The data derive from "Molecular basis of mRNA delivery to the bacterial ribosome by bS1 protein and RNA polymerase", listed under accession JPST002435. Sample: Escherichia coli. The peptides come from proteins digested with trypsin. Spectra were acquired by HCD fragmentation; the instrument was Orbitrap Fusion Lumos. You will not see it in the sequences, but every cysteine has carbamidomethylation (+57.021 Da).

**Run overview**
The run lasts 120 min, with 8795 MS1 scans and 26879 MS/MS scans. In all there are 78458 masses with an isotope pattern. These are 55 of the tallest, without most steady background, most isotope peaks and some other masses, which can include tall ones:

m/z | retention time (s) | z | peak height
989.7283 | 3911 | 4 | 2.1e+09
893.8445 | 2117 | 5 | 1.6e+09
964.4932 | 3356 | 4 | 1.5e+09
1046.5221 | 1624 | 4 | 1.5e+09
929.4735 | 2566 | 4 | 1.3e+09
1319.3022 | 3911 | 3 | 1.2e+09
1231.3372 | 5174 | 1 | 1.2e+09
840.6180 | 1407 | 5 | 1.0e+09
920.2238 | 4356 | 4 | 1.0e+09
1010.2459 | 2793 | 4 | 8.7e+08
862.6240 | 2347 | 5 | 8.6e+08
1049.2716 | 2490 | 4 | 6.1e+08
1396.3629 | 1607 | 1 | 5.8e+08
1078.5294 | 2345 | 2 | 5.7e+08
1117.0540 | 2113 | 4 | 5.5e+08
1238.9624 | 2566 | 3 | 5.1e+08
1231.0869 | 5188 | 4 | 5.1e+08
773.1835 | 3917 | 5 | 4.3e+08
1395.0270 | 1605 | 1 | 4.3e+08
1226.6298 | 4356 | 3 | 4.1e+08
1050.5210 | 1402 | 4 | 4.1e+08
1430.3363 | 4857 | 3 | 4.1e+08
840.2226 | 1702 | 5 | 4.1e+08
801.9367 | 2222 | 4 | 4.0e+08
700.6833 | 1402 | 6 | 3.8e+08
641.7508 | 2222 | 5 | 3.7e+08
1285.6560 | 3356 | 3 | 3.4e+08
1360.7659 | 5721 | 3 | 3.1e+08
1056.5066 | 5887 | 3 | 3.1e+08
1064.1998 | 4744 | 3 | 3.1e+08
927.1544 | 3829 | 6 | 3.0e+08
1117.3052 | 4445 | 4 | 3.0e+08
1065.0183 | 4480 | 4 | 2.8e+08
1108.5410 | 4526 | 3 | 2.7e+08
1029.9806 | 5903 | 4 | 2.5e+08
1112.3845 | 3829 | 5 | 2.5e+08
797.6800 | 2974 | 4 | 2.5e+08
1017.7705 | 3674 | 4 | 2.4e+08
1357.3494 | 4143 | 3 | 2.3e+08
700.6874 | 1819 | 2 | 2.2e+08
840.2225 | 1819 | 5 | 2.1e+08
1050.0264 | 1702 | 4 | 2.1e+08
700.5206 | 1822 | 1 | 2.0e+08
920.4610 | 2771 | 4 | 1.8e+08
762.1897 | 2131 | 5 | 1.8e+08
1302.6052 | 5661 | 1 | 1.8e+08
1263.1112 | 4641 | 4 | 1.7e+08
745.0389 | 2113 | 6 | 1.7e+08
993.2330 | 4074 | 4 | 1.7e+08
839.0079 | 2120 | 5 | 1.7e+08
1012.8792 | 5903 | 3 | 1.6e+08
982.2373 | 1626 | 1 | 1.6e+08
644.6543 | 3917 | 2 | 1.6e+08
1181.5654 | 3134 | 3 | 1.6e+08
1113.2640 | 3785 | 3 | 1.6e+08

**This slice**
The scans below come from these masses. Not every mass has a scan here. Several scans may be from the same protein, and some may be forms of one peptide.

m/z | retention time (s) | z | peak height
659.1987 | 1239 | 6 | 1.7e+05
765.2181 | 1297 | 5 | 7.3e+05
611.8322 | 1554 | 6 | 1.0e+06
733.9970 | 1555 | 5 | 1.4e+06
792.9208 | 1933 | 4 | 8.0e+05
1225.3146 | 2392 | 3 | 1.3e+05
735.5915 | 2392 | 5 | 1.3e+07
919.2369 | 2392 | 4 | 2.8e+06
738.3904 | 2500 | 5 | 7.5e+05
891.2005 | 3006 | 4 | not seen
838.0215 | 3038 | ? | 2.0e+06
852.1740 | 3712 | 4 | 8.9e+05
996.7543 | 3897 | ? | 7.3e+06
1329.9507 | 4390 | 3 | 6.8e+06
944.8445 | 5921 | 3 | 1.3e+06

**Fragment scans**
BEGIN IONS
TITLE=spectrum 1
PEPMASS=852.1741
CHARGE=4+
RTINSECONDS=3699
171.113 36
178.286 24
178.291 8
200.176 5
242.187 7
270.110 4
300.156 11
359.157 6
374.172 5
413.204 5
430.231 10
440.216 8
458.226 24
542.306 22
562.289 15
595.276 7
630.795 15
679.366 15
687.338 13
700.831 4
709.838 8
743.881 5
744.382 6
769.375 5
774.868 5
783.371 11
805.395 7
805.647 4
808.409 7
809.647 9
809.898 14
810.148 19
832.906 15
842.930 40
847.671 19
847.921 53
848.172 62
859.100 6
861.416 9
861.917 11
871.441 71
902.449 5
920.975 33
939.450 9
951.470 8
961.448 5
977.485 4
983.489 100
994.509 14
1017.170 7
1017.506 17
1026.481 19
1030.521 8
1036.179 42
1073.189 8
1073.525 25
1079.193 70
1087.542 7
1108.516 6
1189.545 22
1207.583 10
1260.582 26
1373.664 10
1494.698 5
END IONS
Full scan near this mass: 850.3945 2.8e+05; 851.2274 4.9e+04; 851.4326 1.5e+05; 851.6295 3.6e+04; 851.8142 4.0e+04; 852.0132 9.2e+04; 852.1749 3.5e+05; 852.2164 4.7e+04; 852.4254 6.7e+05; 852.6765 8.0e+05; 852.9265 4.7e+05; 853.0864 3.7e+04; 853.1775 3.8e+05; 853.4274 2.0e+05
Shortlist:
1. AVEGTPFECLKDAFVGPTLIAYSMEHPGAAAR, firm, 99%
Source protein: Large ribosomal subunit protein uL10 (rplJ, P0A7J5)
Annotation:
542.306 → y(6)+
679.366 → y(7)+
808.409 → y(8)+
939.450 → y(9)+
1026.481 → y(10)+
1189.545 → y(11)+
595.276 → y(11)++
1260.582 → y(12)+
630.795 → y(12)++
1373.664 → y(13)+
687.338 → y(13)++
743.881 → y(14)++
842.930 → y(16)++
562.289 → y(16)+++
871.441 → y(17)++
920.975 → y(18)++
994.509 → y(19)++
1087.542 → y(21)++
859.100 → y(24)+++
983.489 → y(27)+++
1017.170 → y(28)+++
1036.179 → y(29)+++
1079.193 → y(30)+++
809.647 → y(30)++++
171.113 → b(2)+
300.156 → b(3)+
458.226 → b(5)+
709.838 → b(13)++
783.371 → b(14)++
832.906 → b(15)++
861.416 → b(16)++
440.216 → b(5)-H2O+
700.831 → b(13)-H2O++
951.470 → b(18)-H2O++
430.231 → a(5)+
847.671 → p-H2O++++
847.921 → p-NH3++++
242.187 → internal LK
374.172 → internal PFE
744.382 → y(14)++ M+1
809.898 → y(30)++++ M+1
810.148 → y(30)++++ M+2
848.172 → p-NH3++++ M+1
861.917 → b(16)++ M+1
1017.506 → y(28)+++ M+1

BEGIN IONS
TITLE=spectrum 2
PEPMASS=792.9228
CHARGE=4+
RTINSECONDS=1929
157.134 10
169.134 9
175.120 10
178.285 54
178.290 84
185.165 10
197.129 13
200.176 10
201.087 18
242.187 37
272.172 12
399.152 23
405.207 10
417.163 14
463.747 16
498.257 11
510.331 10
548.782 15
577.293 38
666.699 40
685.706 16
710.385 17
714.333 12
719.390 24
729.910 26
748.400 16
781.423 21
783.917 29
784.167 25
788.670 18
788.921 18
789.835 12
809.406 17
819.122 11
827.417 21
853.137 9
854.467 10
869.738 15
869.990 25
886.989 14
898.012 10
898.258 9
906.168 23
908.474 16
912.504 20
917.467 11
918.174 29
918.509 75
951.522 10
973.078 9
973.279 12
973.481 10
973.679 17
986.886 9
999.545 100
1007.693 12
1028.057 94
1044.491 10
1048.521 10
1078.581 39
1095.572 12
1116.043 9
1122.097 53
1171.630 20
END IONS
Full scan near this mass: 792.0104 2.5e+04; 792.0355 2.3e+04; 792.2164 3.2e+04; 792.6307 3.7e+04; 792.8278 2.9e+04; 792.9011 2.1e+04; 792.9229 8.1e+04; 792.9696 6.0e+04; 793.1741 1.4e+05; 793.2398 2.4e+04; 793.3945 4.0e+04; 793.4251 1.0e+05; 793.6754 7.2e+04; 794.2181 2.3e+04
Shortlist:
1. ESAEPVTIVSTGPQTNVALLLNSHPELHSK, good, 90%
Source protein: Pyrimidine-specific ribonucleoside hydrolase RihA (rihA, Q8XBL8)
Annotation:
710.385 → y(6)+
1048.521 → y(9)+
729.910 → y(13)++
886.989 → y(16)++
999.545 → y(18)++
666.699 → y(18)+++
1028.057 → y(19)++
685.706 → y(19)+++
1078.581 → y(20)++
719.390 → y(20)+++
1122.097 → y(21)++
748.400 → y(21)+++
1171.630 → y(22)++
781.423 → y(22)+++
819.122 → y(23)+++
918.174 → y(26)+++
417.163 → b(4)+
714.333 → b(7)+
827.417 → b(8)+
399.152 → b(4)-H2O+
809.406 → b(8)-H2O+
908.474 → b(9)-H2O+
788.670 → p-NH3++++
169.134 → internal PV-CO
197.129 → internal PV
201.087 → internal AE
510.331 → internal PVTIV
788.921 → p-NH3++++ M+1
918.509 → y(26)+++ M+1

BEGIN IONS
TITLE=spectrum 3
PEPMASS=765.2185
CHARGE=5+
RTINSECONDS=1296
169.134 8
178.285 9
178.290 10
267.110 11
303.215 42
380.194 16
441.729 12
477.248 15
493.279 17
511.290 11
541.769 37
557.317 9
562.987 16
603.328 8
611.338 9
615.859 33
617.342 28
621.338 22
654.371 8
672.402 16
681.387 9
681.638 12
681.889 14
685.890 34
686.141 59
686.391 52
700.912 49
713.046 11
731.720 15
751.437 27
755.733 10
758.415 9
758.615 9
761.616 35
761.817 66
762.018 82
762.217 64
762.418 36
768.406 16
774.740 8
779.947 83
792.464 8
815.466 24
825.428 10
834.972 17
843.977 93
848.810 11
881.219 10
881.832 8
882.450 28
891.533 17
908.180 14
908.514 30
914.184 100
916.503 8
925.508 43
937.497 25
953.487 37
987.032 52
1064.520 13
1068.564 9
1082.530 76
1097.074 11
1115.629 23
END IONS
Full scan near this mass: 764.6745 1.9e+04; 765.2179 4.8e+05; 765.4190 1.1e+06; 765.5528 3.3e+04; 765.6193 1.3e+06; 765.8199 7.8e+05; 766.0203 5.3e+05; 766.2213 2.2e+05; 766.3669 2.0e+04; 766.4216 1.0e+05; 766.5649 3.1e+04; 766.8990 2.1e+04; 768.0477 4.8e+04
Shortlist:
1. EHLIQFGGAEPVEGKPIAVYGAGTGLGVAHLVHVDKR, firm, 98%
Source protein: Glucokinase (glk, P0A6V9)
Annotation:
303.215 → y(2)+
654.371 → y(5)+
615.859 → y(11)++
672.402 → y(12)++
700.912 → y(13)++
751.437 → y(14)++
779.947 → y(15)++
815.466 → y(16)++
843.977 → y(17)++
562.987 → y(17)+++
925.508 → y(18)++
617.342 → y(18)+++
1115.629 → y(22)++
848.810 → y(25)+++
881.832 → y(26)+++
914.184 → y(27)+++
267.110 → b(2)+
380.194 → b(3)+
493.279 → b(4)+
621.338 → b(5)+
768.406 → b(6)+
825.428 → b(7)+
882.450 → b(8)+
441.729 → b(8)++
953.487 → b(9)+
477.248 → b(9)++
1082.530 → b(10)+
541.769 → b(10)++
937.497 → b(18)++
987.032 → b(19)++
1068.564 → b(20)++
1097.074 → b(21)++
731.720 → b(21)+++
834.972 → y(17)-H2O++
916.503 → y(18)-H2O++
603.328 → b(5)-H2O+
1064.520 → b(10)-H2O+
761.616 → p-H2O^5
761.817 → p-NH3^5
511.290 → internal PVEGK
762.018 → p-NH3^5 M+1
762.217 → p-NH3^5 M+2
762.418 → p-NH3^5 M+3

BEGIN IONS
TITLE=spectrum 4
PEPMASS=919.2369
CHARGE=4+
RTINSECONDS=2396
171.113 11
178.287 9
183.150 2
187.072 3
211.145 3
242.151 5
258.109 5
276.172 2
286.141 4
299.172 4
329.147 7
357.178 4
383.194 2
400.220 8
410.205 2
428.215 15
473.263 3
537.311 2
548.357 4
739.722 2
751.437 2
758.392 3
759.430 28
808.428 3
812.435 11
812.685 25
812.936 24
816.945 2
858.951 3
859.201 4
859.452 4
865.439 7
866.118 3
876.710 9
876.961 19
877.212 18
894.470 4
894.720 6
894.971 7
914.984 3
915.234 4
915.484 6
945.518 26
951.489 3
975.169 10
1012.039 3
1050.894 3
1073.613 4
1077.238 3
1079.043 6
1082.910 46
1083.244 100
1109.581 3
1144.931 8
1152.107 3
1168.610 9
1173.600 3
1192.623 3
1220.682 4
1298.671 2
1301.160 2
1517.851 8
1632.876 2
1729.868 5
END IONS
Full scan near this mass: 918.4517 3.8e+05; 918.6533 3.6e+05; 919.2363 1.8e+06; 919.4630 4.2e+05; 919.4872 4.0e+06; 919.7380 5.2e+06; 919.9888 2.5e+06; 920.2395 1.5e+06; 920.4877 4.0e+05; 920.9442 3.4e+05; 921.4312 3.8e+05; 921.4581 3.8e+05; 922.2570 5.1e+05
Shortlist:
1. VAAGEPLLAQQHIEGHYQVDPSLFKPNADFLLR, firm, 99%
Source protein: LexA repressor (lexA, P0A7C4)
Annotation:
548.357 → y(4)+
945.518 → y(8)+
473.263 → y(8)++
1073.613 → y(9)+
537.311 → y(9)++
1220.682 → y(10)+
1517.851 → y(13)+
759.430 → y(13)++
1632.876 → y(14)+
816.945 → y(14)++
1012.039 → y(17)++
739.722 → y(19)+++
1173.600 → y(20)++
1298.671 → y(22)++
866.118 → y(22)+++
951.489 → y(24)+++
975.169 → y(25)+++
1082.910 → y(28)+++
1144.931 → y(30)+++
858.951 → y(30)++++
1168.610 → y(31)+++
876.710 → y(31)++++
894.470 → y(32)++++
171.113 → b(2)+
242.151 → b(3)+
299.172 → b(4)+
428.215 → b(5)+
751.437 → b(8)+
1079.043 → b(20)++
1301.160 → b(24)++
808.428 → y(14)-NH3++
410.205 → b(5)-H2O+
400.220 → a(5)+
914.984 → p-NH3++++
183.150 → internal PL-CO
187.072 → internal GE
211.145 → internal PL
258.109 → internal AGE
276.172 → internal FK
329.147 → internal AAGE
859.201 → y(30)++++ M+1
859.452 → y(30)++++ M+2
876.961 → y(31)++++ M+1
877.212 → y(31)++++ M+2
894.720 → y(32)++++ M+1
894.971 → y(32)++++ M+2
915.234 → p-NH3++++ M+1
915.484 → p-NH3++++ M+2
1083.244 → y(28)+++ M+1

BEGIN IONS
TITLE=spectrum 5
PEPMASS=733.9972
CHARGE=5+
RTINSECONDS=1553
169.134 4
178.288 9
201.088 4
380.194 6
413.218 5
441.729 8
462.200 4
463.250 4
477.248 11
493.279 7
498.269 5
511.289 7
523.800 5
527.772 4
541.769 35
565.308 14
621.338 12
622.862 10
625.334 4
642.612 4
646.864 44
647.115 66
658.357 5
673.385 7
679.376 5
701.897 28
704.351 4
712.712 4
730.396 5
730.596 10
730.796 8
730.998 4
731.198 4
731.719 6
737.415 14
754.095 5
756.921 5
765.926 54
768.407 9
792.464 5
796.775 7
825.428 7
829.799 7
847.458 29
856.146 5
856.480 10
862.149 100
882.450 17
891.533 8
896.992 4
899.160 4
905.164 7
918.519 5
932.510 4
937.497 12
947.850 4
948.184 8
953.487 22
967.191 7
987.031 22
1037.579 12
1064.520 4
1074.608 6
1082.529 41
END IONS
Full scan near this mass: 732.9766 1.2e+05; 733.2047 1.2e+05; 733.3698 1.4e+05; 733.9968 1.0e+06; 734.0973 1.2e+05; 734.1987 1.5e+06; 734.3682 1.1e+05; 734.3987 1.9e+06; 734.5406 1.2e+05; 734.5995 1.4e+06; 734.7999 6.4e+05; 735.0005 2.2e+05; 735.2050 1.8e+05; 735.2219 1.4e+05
Against scan 3, the neutral mass is about 156.11 Da lighter. Shared peaks include that scan's b(8)++, b(9)+, b(9)++, b(10)+, b(10)++, b(18)++, b(19)++ and b(21)+++. Moved by the same mass, divided by the ion's charge: that scan's y(5)+ to 498.269 (y(4)+ here), y(13)++ to 622.862 (y(12)++ here), y(14)++ to 673.385 (y(13)++ here), y(15)++ to 701.897 (y(14)++ here), y(16)++ to 737.415 (y(15)++ here).
Shortlist:
1. EHLIQFGGAEPVEGKPIAVYGAGTGLGVAHLVHVDK, good, 95%
Source protein: Glucokinase (glk, P0A6V9)
Annotation:
498.269 → y(4)+
918.519 → y(8)+
1074.608 → y(10)+
622.862 → y(12)++
673.385 → y(13)++
701.897 → y(14)++
737.415 → y(15)++
765.926 → y(16)++
847.458 → y(17)++
565.308 → y(17)+++
896.992 → y(18)++
932.510 → y(19)++
1037.579 → y(21)++
796.775 → y(24)+++
829.799 → y(25)+++
862.149 → y(26)+++
905.164 → y(27)+++
947.850 → y(29)+++
380.194 → b(3)+
493.279 → b(4)+
621.338 → b(5)+
768.407 → b(6)+
825.428 → b(7)+
413.218 → b(7)++
882.450 → b(8)+
441.729 → b(8)++
953.487 → b(9)+
477.248 → b(9)++
1082.529 → b(10)+
541.769 → b(10)++
704.351 → b(13)++
937.497 → b(18)++
625.334 → b(18)+++
987.031 → b(19)++
658.357 → b(19)+++
712.712 → b(20)+++
731.719 → b(21)+++
756.921 → y(16)-H2O++
1064.520 → b(10)-H2O+
730.396 → p-H2O^5
730.596 → p-NH3^5
201.088 → internal AE
511.289 → internal PVEGK
730.796 → p-NH3^5 M+1
730.998 → p-NH3^5 M+2
731.198 → p-NH3^5 M+3
948.184 → y(29)+++ M+1

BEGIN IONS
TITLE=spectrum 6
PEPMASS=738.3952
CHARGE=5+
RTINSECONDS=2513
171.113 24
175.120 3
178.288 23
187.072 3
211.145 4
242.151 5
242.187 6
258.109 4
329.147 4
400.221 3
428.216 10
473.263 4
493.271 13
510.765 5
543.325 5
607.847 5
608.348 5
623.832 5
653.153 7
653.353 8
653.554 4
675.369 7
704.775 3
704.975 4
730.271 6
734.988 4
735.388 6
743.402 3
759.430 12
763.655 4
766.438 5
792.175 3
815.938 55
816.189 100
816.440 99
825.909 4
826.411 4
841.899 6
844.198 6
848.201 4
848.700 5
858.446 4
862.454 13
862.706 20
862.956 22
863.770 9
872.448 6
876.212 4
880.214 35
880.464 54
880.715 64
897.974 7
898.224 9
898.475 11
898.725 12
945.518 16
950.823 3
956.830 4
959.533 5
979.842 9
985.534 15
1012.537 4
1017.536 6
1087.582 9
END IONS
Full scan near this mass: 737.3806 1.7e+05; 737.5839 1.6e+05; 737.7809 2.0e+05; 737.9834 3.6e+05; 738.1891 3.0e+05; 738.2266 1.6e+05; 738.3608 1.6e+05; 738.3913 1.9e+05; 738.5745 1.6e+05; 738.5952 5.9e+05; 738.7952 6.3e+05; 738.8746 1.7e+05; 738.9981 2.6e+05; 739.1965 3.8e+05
Shortlist: unassigned

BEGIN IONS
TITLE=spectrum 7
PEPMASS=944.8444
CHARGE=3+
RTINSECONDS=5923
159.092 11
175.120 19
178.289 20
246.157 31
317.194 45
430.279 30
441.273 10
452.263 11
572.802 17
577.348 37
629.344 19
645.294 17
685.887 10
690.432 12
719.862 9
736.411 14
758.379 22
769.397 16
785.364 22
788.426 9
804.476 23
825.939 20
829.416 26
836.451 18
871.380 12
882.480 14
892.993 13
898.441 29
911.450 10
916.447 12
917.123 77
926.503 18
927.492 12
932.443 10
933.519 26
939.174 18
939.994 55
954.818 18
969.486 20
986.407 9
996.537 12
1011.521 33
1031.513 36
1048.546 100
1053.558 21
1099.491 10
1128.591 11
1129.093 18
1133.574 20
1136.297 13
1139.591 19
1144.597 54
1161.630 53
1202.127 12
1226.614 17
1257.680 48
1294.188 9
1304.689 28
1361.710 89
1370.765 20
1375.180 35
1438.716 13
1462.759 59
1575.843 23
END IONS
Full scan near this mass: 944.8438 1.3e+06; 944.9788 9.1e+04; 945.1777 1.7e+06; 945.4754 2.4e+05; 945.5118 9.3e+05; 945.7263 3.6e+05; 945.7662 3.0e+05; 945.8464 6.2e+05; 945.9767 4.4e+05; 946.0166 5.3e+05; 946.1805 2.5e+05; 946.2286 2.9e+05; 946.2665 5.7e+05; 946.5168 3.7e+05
Shortlist:
1. LKDM(+15.99)ALEDVLIITGE(+14.02)LDENLFLAAR, good, 90%
Source protein: Large ribosomal subunit protein uL4 (rplD, P60725)
Annotation:
175.120 → y(1)+
246.157 → y(2)+
317.194 → y(3)+
430.279 → y(4)+
577.348 → y(5)+
690.432 → y(6)+
804.476 → y(7)+
933.519 → y(8)+
1048.546 → y(9)+
1161.630 → y(10)+
1304.689 → y(11)+
1361.710 → y(12)+
1462.759 → y(13)+
1575.843 → y(14)+
788.426 → y(14)++
932.443 → b(8)+
1031.513 → b(9)+
1144.597 → b(10)+
572.802 → b(10)++
1257.680 → b(11)+
629.344 → b(11)++
1370.765 → b(12)+
685.887 → b(12)++
736.411 → b(13)++
836.451 → b(15)++
892.993 → b(16)++
1128.591 → b(20)++
1202.127 → b(21)++
1294.188 → b(23)++
939.174 → p-NH3+++
441.273 → internal DVLI
1129.093 → b(20)++ M+1

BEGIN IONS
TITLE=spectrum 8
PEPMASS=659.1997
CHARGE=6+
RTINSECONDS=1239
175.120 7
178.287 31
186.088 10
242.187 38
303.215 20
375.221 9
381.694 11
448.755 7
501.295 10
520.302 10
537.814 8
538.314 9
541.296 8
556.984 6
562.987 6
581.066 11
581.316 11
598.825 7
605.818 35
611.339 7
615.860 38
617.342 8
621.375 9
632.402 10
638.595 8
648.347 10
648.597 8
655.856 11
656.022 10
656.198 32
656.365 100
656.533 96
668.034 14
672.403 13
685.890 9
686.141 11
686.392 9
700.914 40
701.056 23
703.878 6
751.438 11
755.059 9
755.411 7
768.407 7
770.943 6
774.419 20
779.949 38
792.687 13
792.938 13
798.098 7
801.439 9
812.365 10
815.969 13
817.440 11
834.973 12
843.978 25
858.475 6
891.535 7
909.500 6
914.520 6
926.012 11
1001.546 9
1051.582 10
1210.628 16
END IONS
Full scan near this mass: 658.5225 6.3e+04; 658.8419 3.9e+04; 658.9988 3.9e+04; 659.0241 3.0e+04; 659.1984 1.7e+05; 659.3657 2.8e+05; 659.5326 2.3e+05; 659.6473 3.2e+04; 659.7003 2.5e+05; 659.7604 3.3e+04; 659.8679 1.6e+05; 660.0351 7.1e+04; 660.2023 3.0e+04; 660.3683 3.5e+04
Against scan 3, this peptide measures about 128.10 Da heavier. Recurring here: that scan's y(11)++, y(12)++, y(13)++, y(14)++, y(15)++, y(17)++, y(17)+++ and y(18)+++. Shifted by that mass, divided by the ion's charge: that scan's b(4)+ to 621.375 (b(5)+ here), b(9)++ to 541.296 (b(10)++ here), b(10)+ to 1210.628 (b(11)+ here), b(10)++ to 605.818 (b(11)++ here), b(18)++ to 1001.546 (b(19)++ here).
Shortlist:
1. KEHLIQFGGAEPVEGKPIAVYGAGTGLGVAHLVHVDKR, firm, 99%
Source protein: Glucokinase (glk, P0A6V9)
Annotation:
175.120 → y(1)+
303.215 → y(2)+
537.814 → y(9)++
615.860 → y(11)++
672.403 → y(12)++
700.914 → y(13)++
751.438 → y(14)++
501.295 → y(14)+++
779.949 → y(15)++
520.302 → y(15)+++
843.978 → y(17)++
562.987 → y(17)+++
617.342 → y(18)+++
621.375 → b(5)+
375.221 → b(6)++
448.755 → b(7)++
541.296 → b(10)++
1210.628 → b(11)+
605.818 → b(11)++
703.878 → b(13)++
768.407 → b(14)++
1001.546 → b(19)++
668.034 → b(19)+++
701.056 → b(20)+++
755.411 → b(21)+++
774.419 → b(22)+++
798.098 → b(23)+++
770.943 → y(15)-H2O++
834.973 → y(17)-H2O++
656.198 → p-H2O^6
656.365 → p-NH3^6
186.088 → internal GGA
538.314 → y(9)++ M+1
656.533 → p-NH3^6 M+1

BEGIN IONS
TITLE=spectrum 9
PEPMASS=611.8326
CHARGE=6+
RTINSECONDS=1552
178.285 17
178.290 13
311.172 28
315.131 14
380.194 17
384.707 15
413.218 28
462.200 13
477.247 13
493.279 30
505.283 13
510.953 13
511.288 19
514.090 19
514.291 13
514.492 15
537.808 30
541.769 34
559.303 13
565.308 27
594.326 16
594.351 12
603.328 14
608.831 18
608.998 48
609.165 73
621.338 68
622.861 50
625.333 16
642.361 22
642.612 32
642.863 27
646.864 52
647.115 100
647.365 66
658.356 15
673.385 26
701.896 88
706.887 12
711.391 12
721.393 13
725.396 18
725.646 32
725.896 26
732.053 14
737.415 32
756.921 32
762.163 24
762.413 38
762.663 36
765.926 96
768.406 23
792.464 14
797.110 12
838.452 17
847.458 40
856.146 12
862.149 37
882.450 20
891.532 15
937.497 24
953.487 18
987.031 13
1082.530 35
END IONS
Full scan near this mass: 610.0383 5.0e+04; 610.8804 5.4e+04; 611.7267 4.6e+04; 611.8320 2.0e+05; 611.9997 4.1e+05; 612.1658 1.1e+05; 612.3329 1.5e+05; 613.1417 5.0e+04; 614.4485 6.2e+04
The same neutral mass as scan 5, in a different charge state and at about the same time. The peaks in common include scan 5's y(12)++, y(13)++, y(14)++, y(15)++, y(16)++, y(17)++, y(17)+++ and y(26)+++.
Shortlist:
1. EHLIQFGGAEPVEGKPIAVYGAGTGLGVAHLVHVDK, good, 90%
Source protein: Glucokinase (glk, P0A6V9)
Annotation:
537.808 → y(10)++
594.351 → y(11)++
622.861 → y(12)++
673.385 → y(13)++
701.896 → y(14)++
737.415 → y(15)++
765.926 → y(16)++
510.953 → y(16)+++
847.458 → y(17)++
565.308 → y(17)+++
862.149 → y(26)+++
380.194 → b(3)+
493.279 → b(4)+
621.338 → b(5)+
311.172 → b(5)++
768.406 → b(6)+
384.707 → b(6)++
413.218 → b(7)++
882.450 → b(8)+
953.487 → b(9)+
477.247 → b(9)++
1082.530 → b(10)+
541.769 → b(10)++
937.497 → b(18)++
625.333 → b(18)+++
987.031 → b(19)++
658.356 → b(19)+++
756.921 → y(16)-H2O++
838.452 → y(17)-H2O++
603.328 → b(5)-H2O+
608.831 → p-H2O^6
608.998 → p-NH3^6
315.131 → internal GGAE
511.288 → internal PVEGK
609.165 → p-NH3^6 M+1

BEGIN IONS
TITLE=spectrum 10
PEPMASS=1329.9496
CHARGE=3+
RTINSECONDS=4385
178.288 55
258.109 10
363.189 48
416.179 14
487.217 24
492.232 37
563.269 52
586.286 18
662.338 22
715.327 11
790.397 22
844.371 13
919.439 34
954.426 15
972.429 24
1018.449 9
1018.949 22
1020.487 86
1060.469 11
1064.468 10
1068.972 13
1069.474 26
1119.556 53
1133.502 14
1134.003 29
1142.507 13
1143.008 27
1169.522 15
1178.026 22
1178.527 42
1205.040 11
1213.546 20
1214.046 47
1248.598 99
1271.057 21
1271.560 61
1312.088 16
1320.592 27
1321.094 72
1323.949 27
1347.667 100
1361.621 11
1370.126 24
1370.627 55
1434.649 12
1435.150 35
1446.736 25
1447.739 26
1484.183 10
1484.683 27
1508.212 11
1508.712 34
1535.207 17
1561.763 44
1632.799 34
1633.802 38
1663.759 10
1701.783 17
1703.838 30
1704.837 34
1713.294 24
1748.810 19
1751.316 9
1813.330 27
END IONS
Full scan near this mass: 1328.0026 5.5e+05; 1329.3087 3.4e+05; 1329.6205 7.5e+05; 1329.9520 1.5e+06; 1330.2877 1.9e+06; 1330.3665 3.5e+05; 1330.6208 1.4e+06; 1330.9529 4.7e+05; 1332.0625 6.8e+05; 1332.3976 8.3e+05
Shortlist:
1. ASEQAVEEQPQAHTEAEAETFAADVVEVTEQVAESEK as its M+1 isotope, good, 90%
Source protein: Signal recognition particle receptor FtsY (ftsY, P10121)
Annotation:
363.189 → y(3)+
492.232 → y(4)+
563.269 → y(5)+
662.338 → y(6)+
790.397 → y(7)+
919.439 → y(8)+
1020.487 → y(9)+
1119.556 → y(10)+
1248.598 → y(11)+
1347.667 → y(12)+
1446.736 → y(13)+
1561.763 → y(14)+
1632.799 → y(15)+
1703.838 → y(16)+
1508.212 → y(28)++
416.179 → b(4)+
487.217 → b(5)+
586.286 → b(6)+
715.327 → b(7)+
844.371 → b(8)+
972.429 → b(9)+
1069.474 → b(10)+
1018.449 → b(19)++
1068.972 → b(20)++
1142.507 → b(21)++
1178.026 → b(22)++
1213.546 → b(23)++
1271.057 → b(24)++
1320.592 → b(25)++
1370.126 → b(26)++
1434.649 → b(27)++
1484.183 → b(28)++
954.426 → b(9)-H2O+
1060.469 → b(20)-NH3++
1133.502 → b(21)-H2O++
1134.003 → b(21)-NH3++
1169.522 → b(22)-NH3++
1205.040 → b(23)-NH3++
1312.088 → b(25)-NH3++
1361.621 → b(26)-NH3++
1323.949 → p-NH3+++
258.109 → internal EQ
1018.949 → b(19)++ M+1
1143.008 → b(21)++ M+1
1178.527 → b(22)++ M+1
1214.046 → b(23)++ M+1
1271.560 → b(24)++ M+1
1321.094 → b(25)++ M+1
1370.627 → b(26)++ M+1
1435.150 → b(27)++ M+1
1447.739 → y(13)+ M+1
1484.683 → b(28)++ M+1
1508.712 → y(28)++ M+1
1633.802 → y(15)+ M+1
1704.837 → y(16)+ M+1

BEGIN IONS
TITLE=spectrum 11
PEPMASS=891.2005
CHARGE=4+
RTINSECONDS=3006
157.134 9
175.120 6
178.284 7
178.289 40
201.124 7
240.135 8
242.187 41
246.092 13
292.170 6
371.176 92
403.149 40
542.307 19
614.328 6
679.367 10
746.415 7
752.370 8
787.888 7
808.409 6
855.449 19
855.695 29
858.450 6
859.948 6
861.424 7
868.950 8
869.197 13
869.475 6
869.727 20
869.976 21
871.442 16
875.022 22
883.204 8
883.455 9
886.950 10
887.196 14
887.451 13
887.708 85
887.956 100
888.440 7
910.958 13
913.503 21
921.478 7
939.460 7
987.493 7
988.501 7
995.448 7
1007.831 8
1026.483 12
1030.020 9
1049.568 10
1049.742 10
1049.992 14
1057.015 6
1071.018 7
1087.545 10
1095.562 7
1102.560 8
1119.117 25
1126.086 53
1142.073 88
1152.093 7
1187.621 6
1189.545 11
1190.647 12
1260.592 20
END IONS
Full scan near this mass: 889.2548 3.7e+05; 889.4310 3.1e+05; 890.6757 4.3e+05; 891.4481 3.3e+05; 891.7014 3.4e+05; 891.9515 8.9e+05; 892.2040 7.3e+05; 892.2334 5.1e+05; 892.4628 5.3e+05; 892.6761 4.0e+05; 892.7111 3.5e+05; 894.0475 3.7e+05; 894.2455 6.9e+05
Compared with scan 1, the neutral mass is about 156.11 Da heavier. Recurring here: scan 1's y(6)+, y(7)+, y(8)+, y(10)+, y(11)+, y(17)++ and y(21)++. Moved by the same mass, divided by the ion's charge: scan 1's b(5)+ to 614.328 (b(6)+ here), b(13)++ to 787.888 (b(14)++ here), b(14)++ to 861.424 (b(15)++ here), b(15)++ to 910.958 (b(16)++ here).
Shortlist:
1. RAVEGTPFECLKDAFVGPTLIAYSMEHPGAAAR, firm, 99%
Source protein: Large ribosomal subunit protein uL10 (rplJ, P0A7J5)
Annotation:
175.120 → y(1)+
542.307 → y(6)+
679.367 → y(7)+
808.409 → y(8)+
1026.483 → y(10)+
1189.545 → y(11)+
871.442 → y(17)++
1030.020 → y(20)++
1087.545 → y(21)++
614.328 → b(6)+
858.450 → b(8)+
987.493 → b(9)+
752.370 → b(13)++
787.888 → b(14)++
861.424 → b(15)++
910.958 → b(16)++
886.950 → p-NH3++++
887.196 → p-NH3++++ M+1
887.451 → p-NH3++++ M+2
988.501 → b(9)+ M+1

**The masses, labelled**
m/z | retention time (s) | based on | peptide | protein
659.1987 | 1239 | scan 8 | KEHLIQFGGAEPVEGKPIAVYGAGTGLGVAHLVHVDKR | glk
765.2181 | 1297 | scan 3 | EHLIQFGGAEPVEGKPIAVYGAGTGLGVAHLVHVDKR | glk
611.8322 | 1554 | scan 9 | EHLIQFGGAEPVEGKPIAVYGAGTGLGVAHLVHVDK | glk
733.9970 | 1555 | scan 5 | EHLIQFGGAEPVEGKPIAVYGAGTGLGVAHLVHVDK | glk
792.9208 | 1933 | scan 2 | ESAEPVTIVSTGPQTNVALLLNSHPELHSK | rihA
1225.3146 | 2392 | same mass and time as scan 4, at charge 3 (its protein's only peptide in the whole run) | VAAGEPLLAQQHIEGHYQVDPSLFKPNADFLLR | lexA (rests on one peptide)
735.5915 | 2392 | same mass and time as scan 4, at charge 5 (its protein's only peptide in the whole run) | VAAGEPLLAQQHIEGHYQVDPSLFKPNADFLLR | lexA (rests on one peptide)
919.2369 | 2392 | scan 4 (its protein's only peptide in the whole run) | VAAGEPLLAQQHIEGHYQVDPSLFKPNADFLLR | lexA (rests on one peptide)
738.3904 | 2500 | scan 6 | not assigned | -
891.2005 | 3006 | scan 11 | RAVEGTPFECLKDAFVGPTLIAYSMEHPGAAAR | rplJ
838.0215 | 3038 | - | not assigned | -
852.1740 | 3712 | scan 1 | AVEGTPFECLKDAFVGPTLIAYSMEHPGAAAR | rplJ
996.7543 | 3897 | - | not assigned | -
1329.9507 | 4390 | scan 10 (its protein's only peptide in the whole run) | ASEQAVEEQPQAHTEAEAETFAADVVEVTEQVAESEK as its M+1 isotope | ftsY (rests on one peptide)
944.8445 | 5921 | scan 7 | LKDM(+15.99)ALEDVLIITGE(+14.02)LDENLFLAAR | rplD

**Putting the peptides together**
- Scans 1 and 11: 2 peptides of Large ribosomal subunit protein uL10 (rplJ, P0A7J5). These scans cover residues 62-94 of its 165 residues.
- Scans 3, 5, 8 and 9: 3 peptides of Glucokinase (glk, P0A6V9). These scans cover residues 113-150 of its 321 residues.